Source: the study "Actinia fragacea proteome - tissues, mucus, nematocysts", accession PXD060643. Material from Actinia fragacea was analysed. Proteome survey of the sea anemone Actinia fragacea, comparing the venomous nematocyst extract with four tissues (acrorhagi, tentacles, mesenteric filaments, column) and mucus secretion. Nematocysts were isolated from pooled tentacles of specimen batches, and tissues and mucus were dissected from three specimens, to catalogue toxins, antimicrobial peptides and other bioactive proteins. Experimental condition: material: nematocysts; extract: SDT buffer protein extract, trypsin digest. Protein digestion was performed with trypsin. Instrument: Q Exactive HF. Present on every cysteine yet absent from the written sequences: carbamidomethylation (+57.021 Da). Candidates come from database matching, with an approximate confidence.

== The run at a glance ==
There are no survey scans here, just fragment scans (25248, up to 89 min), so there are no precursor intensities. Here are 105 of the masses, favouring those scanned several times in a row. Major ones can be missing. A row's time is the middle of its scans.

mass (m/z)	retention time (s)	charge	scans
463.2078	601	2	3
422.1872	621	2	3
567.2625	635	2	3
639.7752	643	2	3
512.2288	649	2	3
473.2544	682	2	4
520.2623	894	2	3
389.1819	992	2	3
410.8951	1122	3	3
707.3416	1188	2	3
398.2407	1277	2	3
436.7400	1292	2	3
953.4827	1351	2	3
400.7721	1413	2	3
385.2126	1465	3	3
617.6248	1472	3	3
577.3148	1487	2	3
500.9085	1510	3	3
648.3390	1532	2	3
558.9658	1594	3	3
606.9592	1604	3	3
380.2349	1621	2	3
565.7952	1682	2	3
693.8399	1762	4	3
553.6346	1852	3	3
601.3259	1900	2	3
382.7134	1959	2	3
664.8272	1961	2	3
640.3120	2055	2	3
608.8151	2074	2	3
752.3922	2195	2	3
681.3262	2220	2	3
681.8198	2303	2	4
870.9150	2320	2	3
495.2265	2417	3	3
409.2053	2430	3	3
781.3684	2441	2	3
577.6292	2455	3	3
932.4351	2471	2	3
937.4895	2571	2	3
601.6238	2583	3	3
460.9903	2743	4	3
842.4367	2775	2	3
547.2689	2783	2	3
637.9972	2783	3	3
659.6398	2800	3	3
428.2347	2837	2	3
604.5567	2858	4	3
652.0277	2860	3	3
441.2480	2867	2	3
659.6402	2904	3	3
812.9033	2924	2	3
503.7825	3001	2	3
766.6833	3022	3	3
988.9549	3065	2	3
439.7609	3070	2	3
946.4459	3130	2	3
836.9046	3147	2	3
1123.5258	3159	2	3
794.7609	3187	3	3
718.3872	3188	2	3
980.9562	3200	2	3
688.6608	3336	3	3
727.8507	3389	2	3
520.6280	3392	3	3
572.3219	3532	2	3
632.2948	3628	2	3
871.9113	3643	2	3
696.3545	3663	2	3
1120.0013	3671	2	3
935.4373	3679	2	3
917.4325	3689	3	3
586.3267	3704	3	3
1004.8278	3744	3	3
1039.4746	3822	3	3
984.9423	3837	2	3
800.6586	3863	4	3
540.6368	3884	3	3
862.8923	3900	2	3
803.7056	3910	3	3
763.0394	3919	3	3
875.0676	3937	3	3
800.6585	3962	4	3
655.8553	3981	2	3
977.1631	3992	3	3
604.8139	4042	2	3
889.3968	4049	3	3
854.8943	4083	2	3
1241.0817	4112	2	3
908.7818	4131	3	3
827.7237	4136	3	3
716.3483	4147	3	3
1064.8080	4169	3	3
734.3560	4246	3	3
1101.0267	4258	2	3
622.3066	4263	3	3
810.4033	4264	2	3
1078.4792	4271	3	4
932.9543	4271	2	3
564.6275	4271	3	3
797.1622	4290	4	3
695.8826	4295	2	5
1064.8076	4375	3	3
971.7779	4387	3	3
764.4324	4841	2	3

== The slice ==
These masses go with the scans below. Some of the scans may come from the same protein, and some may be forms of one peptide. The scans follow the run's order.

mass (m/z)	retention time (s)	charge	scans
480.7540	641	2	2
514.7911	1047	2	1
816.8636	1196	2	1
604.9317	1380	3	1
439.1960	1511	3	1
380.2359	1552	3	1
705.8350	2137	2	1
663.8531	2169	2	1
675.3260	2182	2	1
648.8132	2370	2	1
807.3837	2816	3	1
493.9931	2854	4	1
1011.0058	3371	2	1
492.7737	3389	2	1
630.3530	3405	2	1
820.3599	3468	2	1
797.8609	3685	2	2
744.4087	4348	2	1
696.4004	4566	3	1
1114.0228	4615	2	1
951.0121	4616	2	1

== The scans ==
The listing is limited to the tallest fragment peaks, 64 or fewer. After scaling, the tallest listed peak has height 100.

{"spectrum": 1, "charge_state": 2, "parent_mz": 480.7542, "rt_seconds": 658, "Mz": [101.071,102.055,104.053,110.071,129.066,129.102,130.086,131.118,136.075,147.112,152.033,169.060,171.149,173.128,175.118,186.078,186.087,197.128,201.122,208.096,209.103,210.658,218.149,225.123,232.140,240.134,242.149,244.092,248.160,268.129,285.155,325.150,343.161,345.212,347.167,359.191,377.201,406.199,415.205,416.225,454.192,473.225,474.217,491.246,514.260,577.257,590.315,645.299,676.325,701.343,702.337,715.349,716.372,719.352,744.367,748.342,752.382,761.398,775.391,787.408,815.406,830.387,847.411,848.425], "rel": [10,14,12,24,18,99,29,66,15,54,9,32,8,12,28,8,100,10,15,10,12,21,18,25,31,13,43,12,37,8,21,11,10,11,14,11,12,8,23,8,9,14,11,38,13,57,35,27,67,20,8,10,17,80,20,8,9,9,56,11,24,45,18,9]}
Assignments: Q immonium (101.071), E immonium (102.055), y1-H2O (129.102), y1-NH3 (130.086), y1 (147.112), b2-NH3 (225.123), b2 (242.149), y2 (248.160), int(EVN-H2O) (325.150), int(EVN) (343.161), y3-H2O (359.191), y3 (377.201), y7-H2O++ (415.205), y4-NH3 (474.217), y4 (491.246), y5 (590.315), y6-H2O (701.343), y6-NH3 (702.337), y6 (719.352), y7-NH3 (830.387), y7 (847.411)
Sequence: LQEVNETK
Certainty: 99%
Likely also present: GQVVTEDGR (2+), giving y1 (175.118), b2 (186.087), y2 (232.140), b3 (285.155), y3 (347.167), y5 (577.257), y6 (676.325), y7 (775.391)

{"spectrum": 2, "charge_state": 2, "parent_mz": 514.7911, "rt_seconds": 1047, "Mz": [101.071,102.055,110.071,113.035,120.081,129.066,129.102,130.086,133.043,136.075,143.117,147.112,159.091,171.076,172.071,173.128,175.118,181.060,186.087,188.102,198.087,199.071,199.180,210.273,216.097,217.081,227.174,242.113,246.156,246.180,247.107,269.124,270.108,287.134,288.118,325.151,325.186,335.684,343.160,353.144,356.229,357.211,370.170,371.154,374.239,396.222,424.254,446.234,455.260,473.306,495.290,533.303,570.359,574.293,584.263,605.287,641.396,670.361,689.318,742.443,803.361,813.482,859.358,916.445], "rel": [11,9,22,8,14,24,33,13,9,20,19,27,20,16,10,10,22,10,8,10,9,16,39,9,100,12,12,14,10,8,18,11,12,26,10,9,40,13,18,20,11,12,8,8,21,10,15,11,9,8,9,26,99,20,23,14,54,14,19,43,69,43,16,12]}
Assignments: Q immonium (101.071), y1-H2O (129.102), y1-NH3 (130.086), y1 (147.112), int(NA) (186.087), a2 (188.102), b2-H2O (198.087), b2-NH3 (199.071), b2 (216.097), y2 (246.180), b3-H2O (269.124), b3-NH3 (270.108), b3 (287.134), int(PVQ) (325.186), y3-H2O (356.229), y3-NH3 (357.211), b4-H2O (370.170), b4-NH3 (371.154), y3 (374.239), int(APVQ) (396.222), int(PVQV) (424.254), y9-H2O++ (455.260), y4 (473.306), y5 (570.359), y6 (641.396), y7 (742.443), y8 (813.482)
Sequence: TNATAPVQVK
Certainty: 99%
Likely also present: LLNDQAEAR (2+), giving y1 (175.118), b2 (227.174), y2 (246.156), y4 (446.234), y5 (574.293), y6 (689.318), y7 (803.361), y8 (916.445)

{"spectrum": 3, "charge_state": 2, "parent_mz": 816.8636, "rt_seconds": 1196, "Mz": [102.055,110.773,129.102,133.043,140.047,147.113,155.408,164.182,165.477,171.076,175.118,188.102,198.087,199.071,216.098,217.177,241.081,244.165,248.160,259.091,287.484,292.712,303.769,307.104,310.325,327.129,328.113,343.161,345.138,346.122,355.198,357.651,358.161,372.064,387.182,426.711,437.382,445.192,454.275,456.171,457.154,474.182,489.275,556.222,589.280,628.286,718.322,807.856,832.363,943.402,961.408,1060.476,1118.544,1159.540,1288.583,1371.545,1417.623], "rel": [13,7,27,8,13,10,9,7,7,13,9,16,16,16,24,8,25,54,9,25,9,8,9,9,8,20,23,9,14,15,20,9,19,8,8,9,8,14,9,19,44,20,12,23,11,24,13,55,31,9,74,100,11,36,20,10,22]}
Assignments: E immonium (102.055), y1-H2O (129.102), y1 (147.113), a2 (188.102), b2-H2O (198.087), b2-NH3 (199.071), b2 (216.098), int(EE-H2O) (241.081), y2 (244.165), int(EE) (259.091), b3-H2O (327.129), b3-NH3 (328.113), int(VEN) (343.161), b3 (345.138), int(SEE) (346.122), y3-H2O (355.198), int(EEV) (358.161), int(SEEV) (445.192), b4-H2O (456.171), b4-NH3 (457.154), b4 (474.182), b5-NH3 (556.222), y5 (589.280), y6 (718.322), prec-H2O++ (807.856), y7 (832.363), y8-H2O (943.402), y8 (961.408), y9 (1060.476), y10 (1159.540), y11 (1288.583), b12-H2O (1371.545), y12 (1417.623)
Sequence: QSEEVVENESEEPK
Certainty: 99%

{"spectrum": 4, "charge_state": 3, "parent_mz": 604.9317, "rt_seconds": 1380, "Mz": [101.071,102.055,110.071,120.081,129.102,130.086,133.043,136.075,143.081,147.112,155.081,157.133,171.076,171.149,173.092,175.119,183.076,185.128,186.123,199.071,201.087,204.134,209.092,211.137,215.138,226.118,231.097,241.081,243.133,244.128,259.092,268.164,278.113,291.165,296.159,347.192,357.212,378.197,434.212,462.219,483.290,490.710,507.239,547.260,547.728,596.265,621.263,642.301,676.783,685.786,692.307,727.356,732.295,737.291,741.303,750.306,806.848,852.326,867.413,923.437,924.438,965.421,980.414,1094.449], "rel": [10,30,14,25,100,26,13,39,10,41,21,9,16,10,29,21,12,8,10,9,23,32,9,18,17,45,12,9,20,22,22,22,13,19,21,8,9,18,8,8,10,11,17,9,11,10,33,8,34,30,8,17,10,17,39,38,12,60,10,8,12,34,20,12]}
Assignments: a1 (102.055), F immonium (120.081), y1-H2O (129.102), y1-NH3 (130.086), y1 (147.112), int(AI-CO) (157.133), a2 (173.092), b2-H2O (183.076), int(AI) (185.128), y2-H2O (186.123), b2 (201.087), y2 (204.134), int(IE-CO) (215.138), int(EE-CO) (231.097), int(EE-H2O) (241.081), int(IE) (243.133), int(KD) (244.128), int(EE) (259.092), y3 (291.165), b3-H2O (296.159), y4 (378.197), y9++ (490.710), y5 (507.239), y10++ (547.728), b10++ (596.265), y11++ (621.263), y12-H2O++ (676.783), y12++ (685.786), y7 (737.291), y13-H2O++ (741.303), y13++ (750.306), y14++ (806.848), y8 (852.326), y9 (980.414), y10 (1094.449)
Sequence: EAIEEFNKDDDESSGK
Certainty: 99%

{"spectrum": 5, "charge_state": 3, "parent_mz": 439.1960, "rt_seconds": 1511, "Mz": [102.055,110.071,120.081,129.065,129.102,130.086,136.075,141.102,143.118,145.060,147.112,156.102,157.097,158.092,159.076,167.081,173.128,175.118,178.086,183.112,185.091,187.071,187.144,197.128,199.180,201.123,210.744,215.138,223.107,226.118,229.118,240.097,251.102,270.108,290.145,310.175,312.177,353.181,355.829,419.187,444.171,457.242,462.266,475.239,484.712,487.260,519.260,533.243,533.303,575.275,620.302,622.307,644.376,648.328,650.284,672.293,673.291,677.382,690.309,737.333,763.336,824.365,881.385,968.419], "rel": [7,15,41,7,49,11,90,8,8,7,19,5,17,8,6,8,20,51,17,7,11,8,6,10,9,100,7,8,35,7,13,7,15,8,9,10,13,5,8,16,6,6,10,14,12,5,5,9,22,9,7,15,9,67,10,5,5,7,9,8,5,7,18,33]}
Assignments: H immonium (110.071), F immonium (120.081), Y immonium (136.075), y1-NH3 (158.092), y1 (175.118), a2 (223.107), b2 (251.102), y2 (312.177), y9+++ (355.829), int(PSGSD) (444.171), y3 (475.239), y8++ (484.712), y9++ (533.243), y4 (622.307), y5 (737.333), y6 (824.365), y7 (881.385), y8 (968.419)
Sequence: YSPSGSDFYHR
Certainty: 99%

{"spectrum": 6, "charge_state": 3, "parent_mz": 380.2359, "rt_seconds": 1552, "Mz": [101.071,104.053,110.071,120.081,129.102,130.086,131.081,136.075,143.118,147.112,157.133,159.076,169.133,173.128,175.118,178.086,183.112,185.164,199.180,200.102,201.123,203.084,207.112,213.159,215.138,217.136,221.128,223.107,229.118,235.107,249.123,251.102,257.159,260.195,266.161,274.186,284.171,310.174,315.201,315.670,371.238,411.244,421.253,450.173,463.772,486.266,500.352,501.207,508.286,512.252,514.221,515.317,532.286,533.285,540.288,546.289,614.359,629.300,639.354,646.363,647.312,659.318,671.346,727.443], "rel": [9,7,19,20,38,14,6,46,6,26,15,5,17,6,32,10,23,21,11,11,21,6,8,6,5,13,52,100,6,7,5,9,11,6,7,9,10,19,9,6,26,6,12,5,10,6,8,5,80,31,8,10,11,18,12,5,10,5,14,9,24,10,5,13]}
Assignments: Q immonium (101.071), y1 (175.118), a2 (185.164), b2 (213.159), y2-NH3 (257.159), y2 (274.186), y3 (371.238), y8++ (463.772), y4 (486.266), y5 (614.359), y6 (727.443)
Sequence: VIAQIKDPVR
Certainty: 90%

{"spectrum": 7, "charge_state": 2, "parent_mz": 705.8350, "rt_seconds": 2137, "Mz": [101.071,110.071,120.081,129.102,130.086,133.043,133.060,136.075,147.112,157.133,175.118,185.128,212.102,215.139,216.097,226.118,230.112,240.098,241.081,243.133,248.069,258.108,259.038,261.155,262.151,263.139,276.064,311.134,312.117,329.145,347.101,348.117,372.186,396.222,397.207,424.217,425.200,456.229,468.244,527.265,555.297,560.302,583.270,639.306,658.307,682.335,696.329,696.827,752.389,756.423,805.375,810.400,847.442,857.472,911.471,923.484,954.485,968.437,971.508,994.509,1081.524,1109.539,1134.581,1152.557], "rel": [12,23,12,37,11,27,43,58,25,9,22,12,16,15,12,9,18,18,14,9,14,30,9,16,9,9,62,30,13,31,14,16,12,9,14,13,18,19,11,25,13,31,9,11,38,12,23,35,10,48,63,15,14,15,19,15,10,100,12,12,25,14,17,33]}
Assignments: a1 (101.071), H immonium (110.071), F immonium (120.081), Y immonium (136.075), int(AI-CO) (157.133), y1 (175.118), int(AI) (185.128), a2 (230.112), b2-H2O (240.098), b2-NH3 (241.081), b2 (258.108), y2 (262.151), b3-H2O (311.134), b3-NH3 (312.117), b3 (329.145), b4-H2O (424.217), b4-NH3 (425.200), y4 (456.229), y5 (527.265), y6 (658.307), prec-H2O++ (696.329), prec-NH3++ (696.827), y7 (805.375), y8 (968.437), y9 (1081.524), y10 (1152.557)
Sequence: QEAIYFMAGHSR as its M+1 isotope
Certainty: 90%

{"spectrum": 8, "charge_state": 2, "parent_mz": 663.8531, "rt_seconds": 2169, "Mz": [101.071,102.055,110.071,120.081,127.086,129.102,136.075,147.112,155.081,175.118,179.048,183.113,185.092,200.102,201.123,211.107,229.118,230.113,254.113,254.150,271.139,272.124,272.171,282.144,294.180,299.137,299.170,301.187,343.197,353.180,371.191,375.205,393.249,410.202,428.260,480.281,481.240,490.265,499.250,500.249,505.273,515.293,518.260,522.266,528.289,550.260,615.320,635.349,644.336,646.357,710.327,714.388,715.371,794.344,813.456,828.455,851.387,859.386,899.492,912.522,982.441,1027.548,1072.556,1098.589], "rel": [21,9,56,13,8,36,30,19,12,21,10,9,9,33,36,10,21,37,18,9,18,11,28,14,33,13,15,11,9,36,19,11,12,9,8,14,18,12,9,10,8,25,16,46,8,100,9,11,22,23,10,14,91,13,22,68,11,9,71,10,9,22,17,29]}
Assignments: -
Sequence: unknown

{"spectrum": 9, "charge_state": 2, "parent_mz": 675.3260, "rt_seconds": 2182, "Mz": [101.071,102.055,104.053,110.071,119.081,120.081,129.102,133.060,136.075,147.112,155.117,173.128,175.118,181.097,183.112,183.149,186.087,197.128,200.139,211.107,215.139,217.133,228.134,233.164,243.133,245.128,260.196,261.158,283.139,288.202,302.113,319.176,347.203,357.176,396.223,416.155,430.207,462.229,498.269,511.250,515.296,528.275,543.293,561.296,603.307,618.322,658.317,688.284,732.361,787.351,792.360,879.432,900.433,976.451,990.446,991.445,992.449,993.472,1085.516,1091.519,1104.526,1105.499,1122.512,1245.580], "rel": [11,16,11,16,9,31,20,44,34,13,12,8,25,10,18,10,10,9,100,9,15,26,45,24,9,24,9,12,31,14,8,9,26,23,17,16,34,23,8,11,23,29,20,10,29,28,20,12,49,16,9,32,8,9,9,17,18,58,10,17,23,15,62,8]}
Assignments: E immonium (102.055), F immonium (120.081), y1 (175.118), a2 (200.139), b2-NH3 (211.107), int(LE-CO) (215.139), b2 (228.134), int(LE) (243.133), y3 (347.203), b3 (357.176), y4 (462.229), y5 (561.296), y6 (618.322), y7 (732.361), y8 (879.432), y9-NH3 (976.451), y9 (993.472), y10 (1122.512)
Sequence: NLENFNGVDTAR
Certainty: 99%

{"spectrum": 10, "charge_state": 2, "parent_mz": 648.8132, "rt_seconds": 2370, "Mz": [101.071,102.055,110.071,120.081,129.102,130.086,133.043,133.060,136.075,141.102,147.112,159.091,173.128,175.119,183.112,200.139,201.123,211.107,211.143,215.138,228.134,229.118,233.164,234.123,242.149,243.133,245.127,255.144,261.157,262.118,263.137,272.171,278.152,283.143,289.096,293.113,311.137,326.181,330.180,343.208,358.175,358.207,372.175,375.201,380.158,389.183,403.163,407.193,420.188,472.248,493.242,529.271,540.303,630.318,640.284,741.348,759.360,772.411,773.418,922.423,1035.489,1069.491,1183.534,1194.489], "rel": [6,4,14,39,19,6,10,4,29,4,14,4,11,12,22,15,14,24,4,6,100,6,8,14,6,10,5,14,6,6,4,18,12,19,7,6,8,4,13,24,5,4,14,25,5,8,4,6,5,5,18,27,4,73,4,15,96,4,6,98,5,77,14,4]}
Assignments: E immonium (102.055), F immonium (120.081), Y immonium (136.075), y1 (175.119), a2 (200.139), b2-NH3 (211.107), b2 (228.134), int(NF-CO) (234.123), y2-NH3 (255.144), int(NF) (262.118), y2 (272.171), int(FY-CO) (283.143), int(YE) (293.113), int(FY) (311.137), y3-NH3 (326.181), y3 (343.208), b3-NH3 (358.175), b3 (375.201), y4 (472.248), y5 (529.271), y6 (630.318), y7-H2O (741.348), y7 (759.360), y8 (922.423), y9 (1069.491), y10 (1183.534)
Sequence: LNFYETGEAPR
Certainty: 99%

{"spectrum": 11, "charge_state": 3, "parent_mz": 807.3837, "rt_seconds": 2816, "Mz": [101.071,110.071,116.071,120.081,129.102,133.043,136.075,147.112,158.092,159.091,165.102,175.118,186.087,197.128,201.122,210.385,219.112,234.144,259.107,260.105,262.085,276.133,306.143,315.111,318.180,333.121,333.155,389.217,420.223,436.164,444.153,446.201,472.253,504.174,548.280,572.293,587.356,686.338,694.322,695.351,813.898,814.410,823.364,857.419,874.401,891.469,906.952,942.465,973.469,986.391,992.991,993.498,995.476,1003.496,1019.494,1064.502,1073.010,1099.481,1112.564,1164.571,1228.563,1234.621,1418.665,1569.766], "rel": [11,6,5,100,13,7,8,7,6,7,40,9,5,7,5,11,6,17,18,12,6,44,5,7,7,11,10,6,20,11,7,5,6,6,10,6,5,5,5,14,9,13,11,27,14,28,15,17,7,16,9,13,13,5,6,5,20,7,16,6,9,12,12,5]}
Assignments: Q immonium (101.071), H immonium (110.071), F immonium (120.081), y1-H2O (129.102), C(cam) immonium (133.043), y1 (147.112), W immonium (159.091), int(PV) (197.128), y2 (234.144), b2-NH3 (259.107), int(CT) (262.085), b2 (276.133), int(CTA-H2O) (315.111), int(CTA) (333.121), y3 (420.223), b3 (436.164), int(QPVF) (472.253), y4 (548.280), y11++ (686.338), y5 (695.351), y14++ (813.898), y15++ (857.419), y7 (891.469), y16++ (906.952), y17++ (942.465), y18++ (992.991), y18++ 13C (993.498), y19-NH3++ (1064.502), y19++ (1073.010), y10 (1234.621), y13 (1569.766)
Sequence: FQCTAVSGPTHSQQPVFQWSK
Certainty: 99%

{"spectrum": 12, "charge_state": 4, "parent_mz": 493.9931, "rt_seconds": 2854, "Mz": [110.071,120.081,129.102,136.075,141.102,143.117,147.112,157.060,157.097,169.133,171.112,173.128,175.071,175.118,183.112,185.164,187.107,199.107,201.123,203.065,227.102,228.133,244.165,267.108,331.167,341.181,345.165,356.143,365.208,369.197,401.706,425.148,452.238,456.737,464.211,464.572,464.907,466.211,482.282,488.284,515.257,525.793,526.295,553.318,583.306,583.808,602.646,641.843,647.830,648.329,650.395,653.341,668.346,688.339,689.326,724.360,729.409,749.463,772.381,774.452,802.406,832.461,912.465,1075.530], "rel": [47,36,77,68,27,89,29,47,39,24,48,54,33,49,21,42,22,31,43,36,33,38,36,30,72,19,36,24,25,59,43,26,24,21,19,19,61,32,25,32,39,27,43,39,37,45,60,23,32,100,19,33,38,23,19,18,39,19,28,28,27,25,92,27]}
Assignments: H immonium (110.071), F immonium (120.081), Y immonium (136.075), a2 (175.071), y1 (175.118), b2 (203.065), y3 (369.197), y8++ (456.737), int(DGKY) (464.211), y4 (482.282), y14+++ (515.257), y5 (553.318), y6 (668.346), y12++ (688.339), y14++ (772.381), y8 (912.465), y9 (1075.530)
Sequence: SDLNPADGKYPFDALGHR
Certainty: 99%

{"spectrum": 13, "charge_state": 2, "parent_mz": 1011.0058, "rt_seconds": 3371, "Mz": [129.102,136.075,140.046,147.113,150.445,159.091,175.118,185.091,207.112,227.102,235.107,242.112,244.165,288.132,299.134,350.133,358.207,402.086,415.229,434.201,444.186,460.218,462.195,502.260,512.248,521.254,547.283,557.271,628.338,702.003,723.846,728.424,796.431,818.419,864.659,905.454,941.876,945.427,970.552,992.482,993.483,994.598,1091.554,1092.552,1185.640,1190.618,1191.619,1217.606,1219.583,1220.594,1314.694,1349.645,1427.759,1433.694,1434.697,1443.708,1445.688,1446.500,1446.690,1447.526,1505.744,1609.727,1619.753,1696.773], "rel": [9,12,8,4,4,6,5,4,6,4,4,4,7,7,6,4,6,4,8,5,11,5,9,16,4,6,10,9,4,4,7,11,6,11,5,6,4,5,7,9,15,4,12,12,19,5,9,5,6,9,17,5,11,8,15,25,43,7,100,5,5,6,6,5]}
Assignments: y1-H2O (129.102), y1 (147.113), W immonium (159.091), b2 (288.132), y5 (521.254), y8 (818.419), y9 (905.454), y10 (992.482), y10 13C (993.483), y11 (1091.554), y11 13C (1092.552), y12 (1190.618), y12 13C (1191.619), y15 (1433.694), y15 13C (1434.697), y17 (1619.753)
Sequence: WTLDAGGEVVSSPTVTESGK as its M+1 isotope
Certainty: 90%

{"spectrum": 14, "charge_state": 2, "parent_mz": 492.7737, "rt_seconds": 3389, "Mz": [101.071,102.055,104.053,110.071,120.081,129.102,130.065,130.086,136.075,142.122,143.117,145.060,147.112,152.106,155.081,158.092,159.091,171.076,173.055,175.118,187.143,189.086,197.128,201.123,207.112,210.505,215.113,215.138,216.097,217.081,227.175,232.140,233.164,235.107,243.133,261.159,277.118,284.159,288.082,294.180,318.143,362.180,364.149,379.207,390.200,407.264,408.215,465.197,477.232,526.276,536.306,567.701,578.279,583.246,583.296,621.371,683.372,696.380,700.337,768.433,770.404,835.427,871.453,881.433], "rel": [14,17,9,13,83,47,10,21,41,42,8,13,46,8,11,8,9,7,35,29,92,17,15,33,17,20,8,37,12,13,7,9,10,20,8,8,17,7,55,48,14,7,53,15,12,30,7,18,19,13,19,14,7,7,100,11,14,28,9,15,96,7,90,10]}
Assignments: E immonium (102.055), F immonium (120.081), y1-H2O (129.102), y1-NH3 (130.086), y1 (147.112), a2 (187.143), b2-H2O (197.128), b2 (215.138), b3-H2O (284.159), y2 (294.180), int(SFE) (364.149), int(FEL) (390.200), y3 (407.264), int(TSFE) (465.197), int(SFEL) (477.232), y4 (536.306), b5 (578.279), y5 (683.372), y6 (770.404), y7 (871.453)
Sequence: ITSFELFK
Certainty: 99%

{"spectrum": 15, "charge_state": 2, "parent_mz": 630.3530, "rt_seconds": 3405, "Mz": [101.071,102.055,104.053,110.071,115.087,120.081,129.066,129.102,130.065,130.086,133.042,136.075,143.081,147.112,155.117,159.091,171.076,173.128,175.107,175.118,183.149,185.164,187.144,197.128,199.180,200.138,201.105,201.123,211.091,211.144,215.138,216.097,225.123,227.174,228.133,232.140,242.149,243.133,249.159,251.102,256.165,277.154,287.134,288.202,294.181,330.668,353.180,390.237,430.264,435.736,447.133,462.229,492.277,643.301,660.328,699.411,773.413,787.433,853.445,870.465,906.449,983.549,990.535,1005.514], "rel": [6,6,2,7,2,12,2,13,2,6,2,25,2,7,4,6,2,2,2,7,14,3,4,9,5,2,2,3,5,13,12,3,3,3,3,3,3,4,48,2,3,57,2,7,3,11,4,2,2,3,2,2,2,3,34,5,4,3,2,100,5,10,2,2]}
Assignments: E immonium (102.055), Y immonium (136.075), y1 (175.118), int(IP-CO) (183.149), int(IP) (211.144), y2 (232.140), a2 (249.159), b2 (277.154), y6++ (330.668), b3 (390.237), y8++ (435.736), y4 (462.229), y9++ (492.277), y6-NH3 (643.301), y6 (660.328), y7 (773.413), y8-NH3 (853.445), y8 (870.465), y9 (983.549)
Sequence: IYIPLPTTEGR
Certainty: 99%

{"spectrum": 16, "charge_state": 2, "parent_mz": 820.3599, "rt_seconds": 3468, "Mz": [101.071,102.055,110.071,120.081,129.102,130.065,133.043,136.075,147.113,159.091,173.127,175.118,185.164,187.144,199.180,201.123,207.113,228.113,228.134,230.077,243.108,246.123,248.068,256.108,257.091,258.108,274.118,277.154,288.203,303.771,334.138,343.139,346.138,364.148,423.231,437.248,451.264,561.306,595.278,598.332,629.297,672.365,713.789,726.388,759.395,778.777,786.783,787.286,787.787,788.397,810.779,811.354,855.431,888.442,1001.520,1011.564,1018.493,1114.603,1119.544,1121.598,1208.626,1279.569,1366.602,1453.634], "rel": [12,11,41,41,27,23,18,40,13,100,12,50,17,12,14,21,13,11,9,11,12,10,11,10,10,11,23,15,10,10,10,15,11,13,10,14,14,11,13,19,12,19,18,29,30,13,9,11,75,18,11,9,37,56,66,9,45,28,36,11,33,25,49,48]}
Assignments: Q immonium (101.071), E immonium (102.055), F immonium (120.081), C(cam) immonium (133.043), Y immonium (136.075), W immonium (159.091), y1 (175.118), a2 (246.123), int(SC) (248.068), b2-H2O (256.108), int(EQ) (258.108), b2 (274.118), int(YI) (277.154), y2 (288.203), b3-H2O (343.139), y3 (451.264), y4 (598.332), y5 (726.388), prec-H2O++ (811.354), y6 (855.431), y7 (1018.493), y8 (1119.544), y9 (1279.569), y10 (1366.602), y11 (1453.634)
Sequence: WSSCTYEQFYIR
Certainty: 90%

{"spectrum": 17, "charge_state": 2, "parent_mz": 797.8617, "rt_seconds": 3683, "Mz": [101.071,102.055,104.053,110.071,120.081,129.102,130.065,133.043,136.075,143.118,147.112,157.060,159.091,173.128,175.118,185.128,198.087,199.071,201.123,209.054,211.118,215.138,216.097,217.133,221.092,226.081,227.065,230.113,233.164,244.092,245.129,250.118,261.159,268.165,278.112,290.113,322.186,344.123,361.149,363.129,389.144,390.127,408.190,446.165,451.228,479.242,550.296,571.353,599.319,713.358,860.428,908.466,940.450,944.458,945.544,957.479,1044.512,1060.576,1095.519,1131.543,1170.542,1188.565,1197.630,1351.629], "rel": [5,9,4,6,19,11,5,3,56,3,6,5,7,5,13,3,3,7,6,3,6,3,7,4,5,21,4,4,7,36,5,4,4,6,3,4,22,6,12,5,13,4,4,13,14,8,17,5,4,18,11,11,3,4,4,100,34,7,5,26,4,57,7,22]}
Assignments: a1 (102.055), F immonium (120.081), Y immonium (136.075), y1 (175.118), a2 (216.097), int(PF-CO) (217.133), int(YG) (221.092), b2-H2O (226.081), b2-NH3 (227.065), b2 (244.092), int(PF) (245.129), int(NY-CO) (250.118), int(NY) (278.112), y2 (322.186), b3-H2O (389.144), b3-NH3 (390.127), int(PFY) (408.190), b4-H2O (446.165), y3 (451.228), y7++ (479.242), y4 (550.296), y5 (713.358), y6 (860.428), y7-NH3 (940.450), y7 (957.479), y8 (1044.512), y9 (1131.543), y10 (1188.565), y11 (1351.629)
Sequence: ENYGSSPFYVEFR
Certainty: 99%

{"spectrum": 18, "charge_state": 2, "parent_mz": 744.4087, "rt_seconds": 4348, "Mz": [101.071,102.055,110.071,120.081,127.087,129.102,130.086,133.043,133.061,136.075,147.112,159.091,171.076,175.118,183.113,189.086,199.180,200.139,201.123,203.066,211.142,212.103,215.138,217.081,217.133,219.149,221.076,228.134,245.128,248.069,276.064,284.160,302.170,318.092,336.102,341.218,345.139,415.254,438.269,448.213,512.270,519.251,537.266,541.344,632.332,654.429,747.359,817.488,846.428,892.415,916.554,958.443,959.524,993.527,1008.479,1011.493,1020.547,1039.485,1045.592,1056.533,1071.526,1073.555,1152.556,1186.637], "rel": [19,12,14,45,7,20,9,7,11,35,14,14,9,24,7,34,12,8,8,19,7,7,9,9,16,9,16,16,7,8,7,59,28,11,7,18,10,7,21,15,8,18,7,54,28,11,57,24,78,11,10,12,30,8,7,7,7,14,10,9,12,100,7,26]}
Assignments: E immonium (102.055), b2-H2O (171.076), y1 (175.118), int(SL-H2O) (183.113), b2 (189.086), int(IN-CO) (200.139), int(SL) (201.123), int(SE) (217.081), int(IN) (228.134), b3-H2O (284.160), b3 (302.170), int(LIN) (341.218), int(AGSE) (345.139), b4 (415.254), y4 (448.213), b5-NH3 (512.270), y5 (519.251), y6 (632.332), y7 (747.359), y8 (846.428), y10-NH3 (1056.533), y10 (1073.555), y11 (1186.637)
Sequence: TSLINLVDLAGSER
Certainty: 99%

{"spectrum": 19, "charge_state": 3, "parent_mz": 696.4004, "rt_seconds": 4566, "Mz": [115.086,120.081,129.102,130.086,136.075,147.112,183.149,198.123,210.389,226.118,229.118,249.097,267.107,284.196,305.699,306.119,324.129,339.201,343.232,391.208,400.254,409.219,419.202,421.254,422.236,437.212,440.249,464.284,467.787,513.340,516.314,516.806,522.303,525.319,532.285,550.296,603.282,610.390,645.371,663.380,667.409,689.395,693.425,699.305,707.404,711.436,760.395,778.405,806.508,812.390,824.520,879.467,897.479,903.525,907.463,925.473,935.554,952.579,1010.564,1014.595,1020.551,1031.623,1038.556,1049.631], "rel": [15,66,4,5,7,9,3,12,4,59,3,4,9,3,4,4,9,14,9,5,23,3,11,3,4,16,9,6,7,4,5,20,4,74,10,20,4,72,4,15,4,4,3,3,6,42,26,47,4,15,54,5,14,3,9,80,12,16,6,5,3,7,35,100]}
Assignments: -
Sequence: no confident match

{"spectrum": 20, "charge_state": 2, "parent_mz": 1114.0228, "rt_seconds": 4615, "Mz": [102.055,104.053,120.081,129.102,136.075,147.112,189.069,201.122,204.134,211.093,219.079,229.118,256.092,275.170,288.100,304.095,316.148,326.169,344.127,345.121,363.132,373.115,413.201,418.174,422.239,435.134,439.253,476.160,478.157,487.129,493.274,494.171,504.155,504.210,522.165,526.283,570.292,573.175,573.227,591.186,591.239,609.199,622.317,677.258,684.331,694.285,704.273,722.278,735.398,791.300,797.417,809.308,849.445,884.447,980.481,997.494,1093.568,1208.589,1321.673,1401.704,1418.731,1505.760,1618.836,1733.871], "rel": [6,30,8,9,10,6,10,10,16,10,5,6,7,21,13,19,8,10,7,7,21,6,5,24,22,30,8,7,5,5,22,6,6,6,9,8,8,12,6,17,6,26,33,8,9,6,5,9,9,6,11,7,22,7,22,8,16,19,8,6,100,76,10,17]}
Assignments: E immonium (102.055), M immonium (104.053), F immonium (120.081), y1-H2O (129.102), y1 (147.112), int(MG) (189.069), int(IS) (201.122), y2 (204.134), int(SM) (219.079), int(DI) (229.118), y3 (275.170), b3-H2O (288.100), int(GMD) (304.095), int(DIS) (316.148), int(PLD) (326.169), b4-H2O (345.121), b4 (363.132), int(DISP) (413.201), y4 (422.239), int(MGMD) (435.134), int(PLDL) (439.253), b5-H2O (476.160), y5 (493.274), b5 (494.171), int(PLDLM) (570.292), b6-H2O (591.186), b6 (609.199), y6 (622.317), int(PLDLMN) (684.331), a7 (694.285), b7-H2O (704.273), b7 (722.278), y7 (735.398), b8-H2O (791.300), b8 (809.308), y8 (849.445), y9 (980.481), y10 (1093.568), y11 (1208.589), y12 (1321.673), y13-NH3 (1401.704), y13 (1418.731), y14 (1505.760), y15 (1618.836), y16 (1733.871)
Sequence: SSMGMDISPLDLMNIEAFAGK
Certainty: 99%

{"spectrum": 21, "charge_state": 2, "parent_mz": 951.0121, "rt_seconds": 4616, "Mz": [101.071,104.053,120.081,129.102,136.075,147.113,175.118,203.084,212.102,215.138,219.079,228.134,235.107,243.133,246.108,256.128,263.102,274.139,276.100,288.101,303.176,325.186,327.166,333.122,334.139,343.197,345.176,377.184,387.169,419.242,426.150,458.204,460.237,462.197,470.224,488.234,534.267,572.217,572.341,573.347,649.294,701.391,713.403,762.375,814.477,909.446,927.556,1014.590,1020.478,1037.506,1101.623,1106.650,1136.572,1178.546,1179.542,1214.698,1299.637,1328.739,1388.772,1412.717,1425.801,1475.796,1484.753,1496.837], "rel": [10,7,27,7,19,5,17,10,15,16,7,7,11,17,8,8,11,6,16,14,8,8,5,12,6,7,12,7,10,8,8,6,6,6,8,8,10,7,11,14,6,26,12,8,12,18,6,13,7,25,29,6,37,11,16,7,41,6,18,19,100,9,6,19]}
Assignments: M immonium (104.053), y1 (175.118), b2 (219.079), int(VGA) (228.134), int(SSV-H2O) (256.128), int(SSV) (274.139), b3-H2O (288.101), y3 (303.176), int(PNL) (325.186), int(SSVA) (345.176), b4-H2O (387.169), b5-H2O (458.204), y7 (701.391), y14++ (713.403), y8 (814.477), y9 (927.556), y10 (1014.590), y11 (1101.623), y12 (1214.698), y13 (1328.739), y14 (1425.801), y15 (1496.837)
Sequence: MSSVAPNLSSLIGELVGAR
Certainty: 99%

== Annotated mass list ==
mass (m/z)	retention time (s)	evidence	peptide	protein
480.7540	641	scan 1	LQEVNETK	Rho GTPase-activating protein 26-like (A0A6P8HXH7)
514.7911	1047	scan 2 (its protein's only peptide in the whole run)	TNATAPVQVK	Metacaspase-1-like isoform X1 (A0A6P8IAV3) (rests on one peptide)
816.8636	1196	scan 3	QSEEVVENESEEPK	Nucleolar protein 56 (A0A6P8IAM0)
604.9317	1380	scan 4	EAIEEFNKDDDESSGK	Nucleolar protein 56 (A0A6P8IAM0)
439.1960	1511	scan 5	YSPSGSDFYHR	Uncharacterized protein LOC116291382 (A0A6P8HF83)
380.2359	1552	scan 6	VIAQIKDPVR	Katanin p60 ATPase-containing subunit A1 (A0A6P8IKH1)
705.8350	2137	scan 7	QEAIYFMAGHSR as its M+1 isotope	Endoplasmin-like (A0A6P8IX34)
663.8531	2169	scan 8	unlabelled	-
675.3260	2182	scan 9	NLENFNGVDTAR	Nck-associated protein 1 homolog isoform X2 (A0A6P8I037)
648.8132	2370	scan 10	LNFYETGEAPR	Nucleolar protein 56 (A0A6P8IAM0)
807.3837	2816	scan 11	FQCTAVSGPTHSQQPVFQWSK	Nck-associated protein 1 homolog isoform X2 (A0A6P8I037)
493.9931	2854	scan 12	SDLNPADGKYPFDALGHR	Nck-associated protein 1 homolog isoform X2 (A0A6P8I037)
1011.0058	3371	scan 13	WTLDAGGEVVSSPTVTESGK as its M+1 isotope	Uncharacterized protein LOC116291382 (A0A6P8HF83)
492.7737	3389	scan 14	ITSFELFK	Nck-associated protein 1 homolog isoform X2 (A0A6P8I037)
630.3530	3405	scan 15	IYIPLPTTEGR	Katanin p60 ATPase-containing subunit A1 (A0A6P8IKH1)
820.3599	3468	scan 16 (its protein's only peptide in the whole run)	WSSCTYEQFYIR	Uncharacterized protein LOC116305678 isoform X1 (A0A6P8IW10) (rests on one peptide)
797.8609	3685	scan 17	ENYGSSPFYVEFR	Uncharacterized protein LOC116291382 (A0A6P8HF83)
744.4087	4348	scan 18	TSLINLVDLAGSER	Kinesin-like protein 6 (A0A6P8H8L1)
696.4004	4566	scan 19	unlabelled	-
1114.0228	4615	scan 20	SSMGMDISPLDLMNIEAFAGK	Nucleolar protein 56 (A0A6P8IAM0)
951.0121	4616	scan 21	MSSVAPNLSSLIGELVGAR	Nucleolar protein 56 (A0A6P8IAM0)

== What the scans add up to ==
- Scans 3, 4, 10, 20 and 21: 5 peptides of Nucleolar protein 56 (LOC116298072, A0A6P8IAM0, Actinia tenebrosa). These scans cover residues 251-271, 290-308, 406-416, 424-439 and 482-495 of its 526 residues.
- Scans 5, 13 and 17: 3 peptides of Uncharacterized protein LOC116291382 (LOC116291382, A0A6P8HF83, Actinia tenebrosa). These scans cover residues 52-62, 93-105 and 923-942 of its 1029 residues.
- Scans 6 and 15: 2 peptides of Katanin p60 ATPase-containing subunit A1 (LOC116302302, A0A6P8IKH1, Actinia tenebrosa). These scans cover residues 39-48 and 389-399 of its 503 residues.
- Scans 9, 11, 12 and 14: 4 peptides of Nck-associated protein 1 homolog isoform X2 (LOC116294716, A0A6P8I037, Actinia tenebrosa). These scans cover residues 750-761, 1356-1373, 1382-1389 and 1391-1411 of its 1436 residues.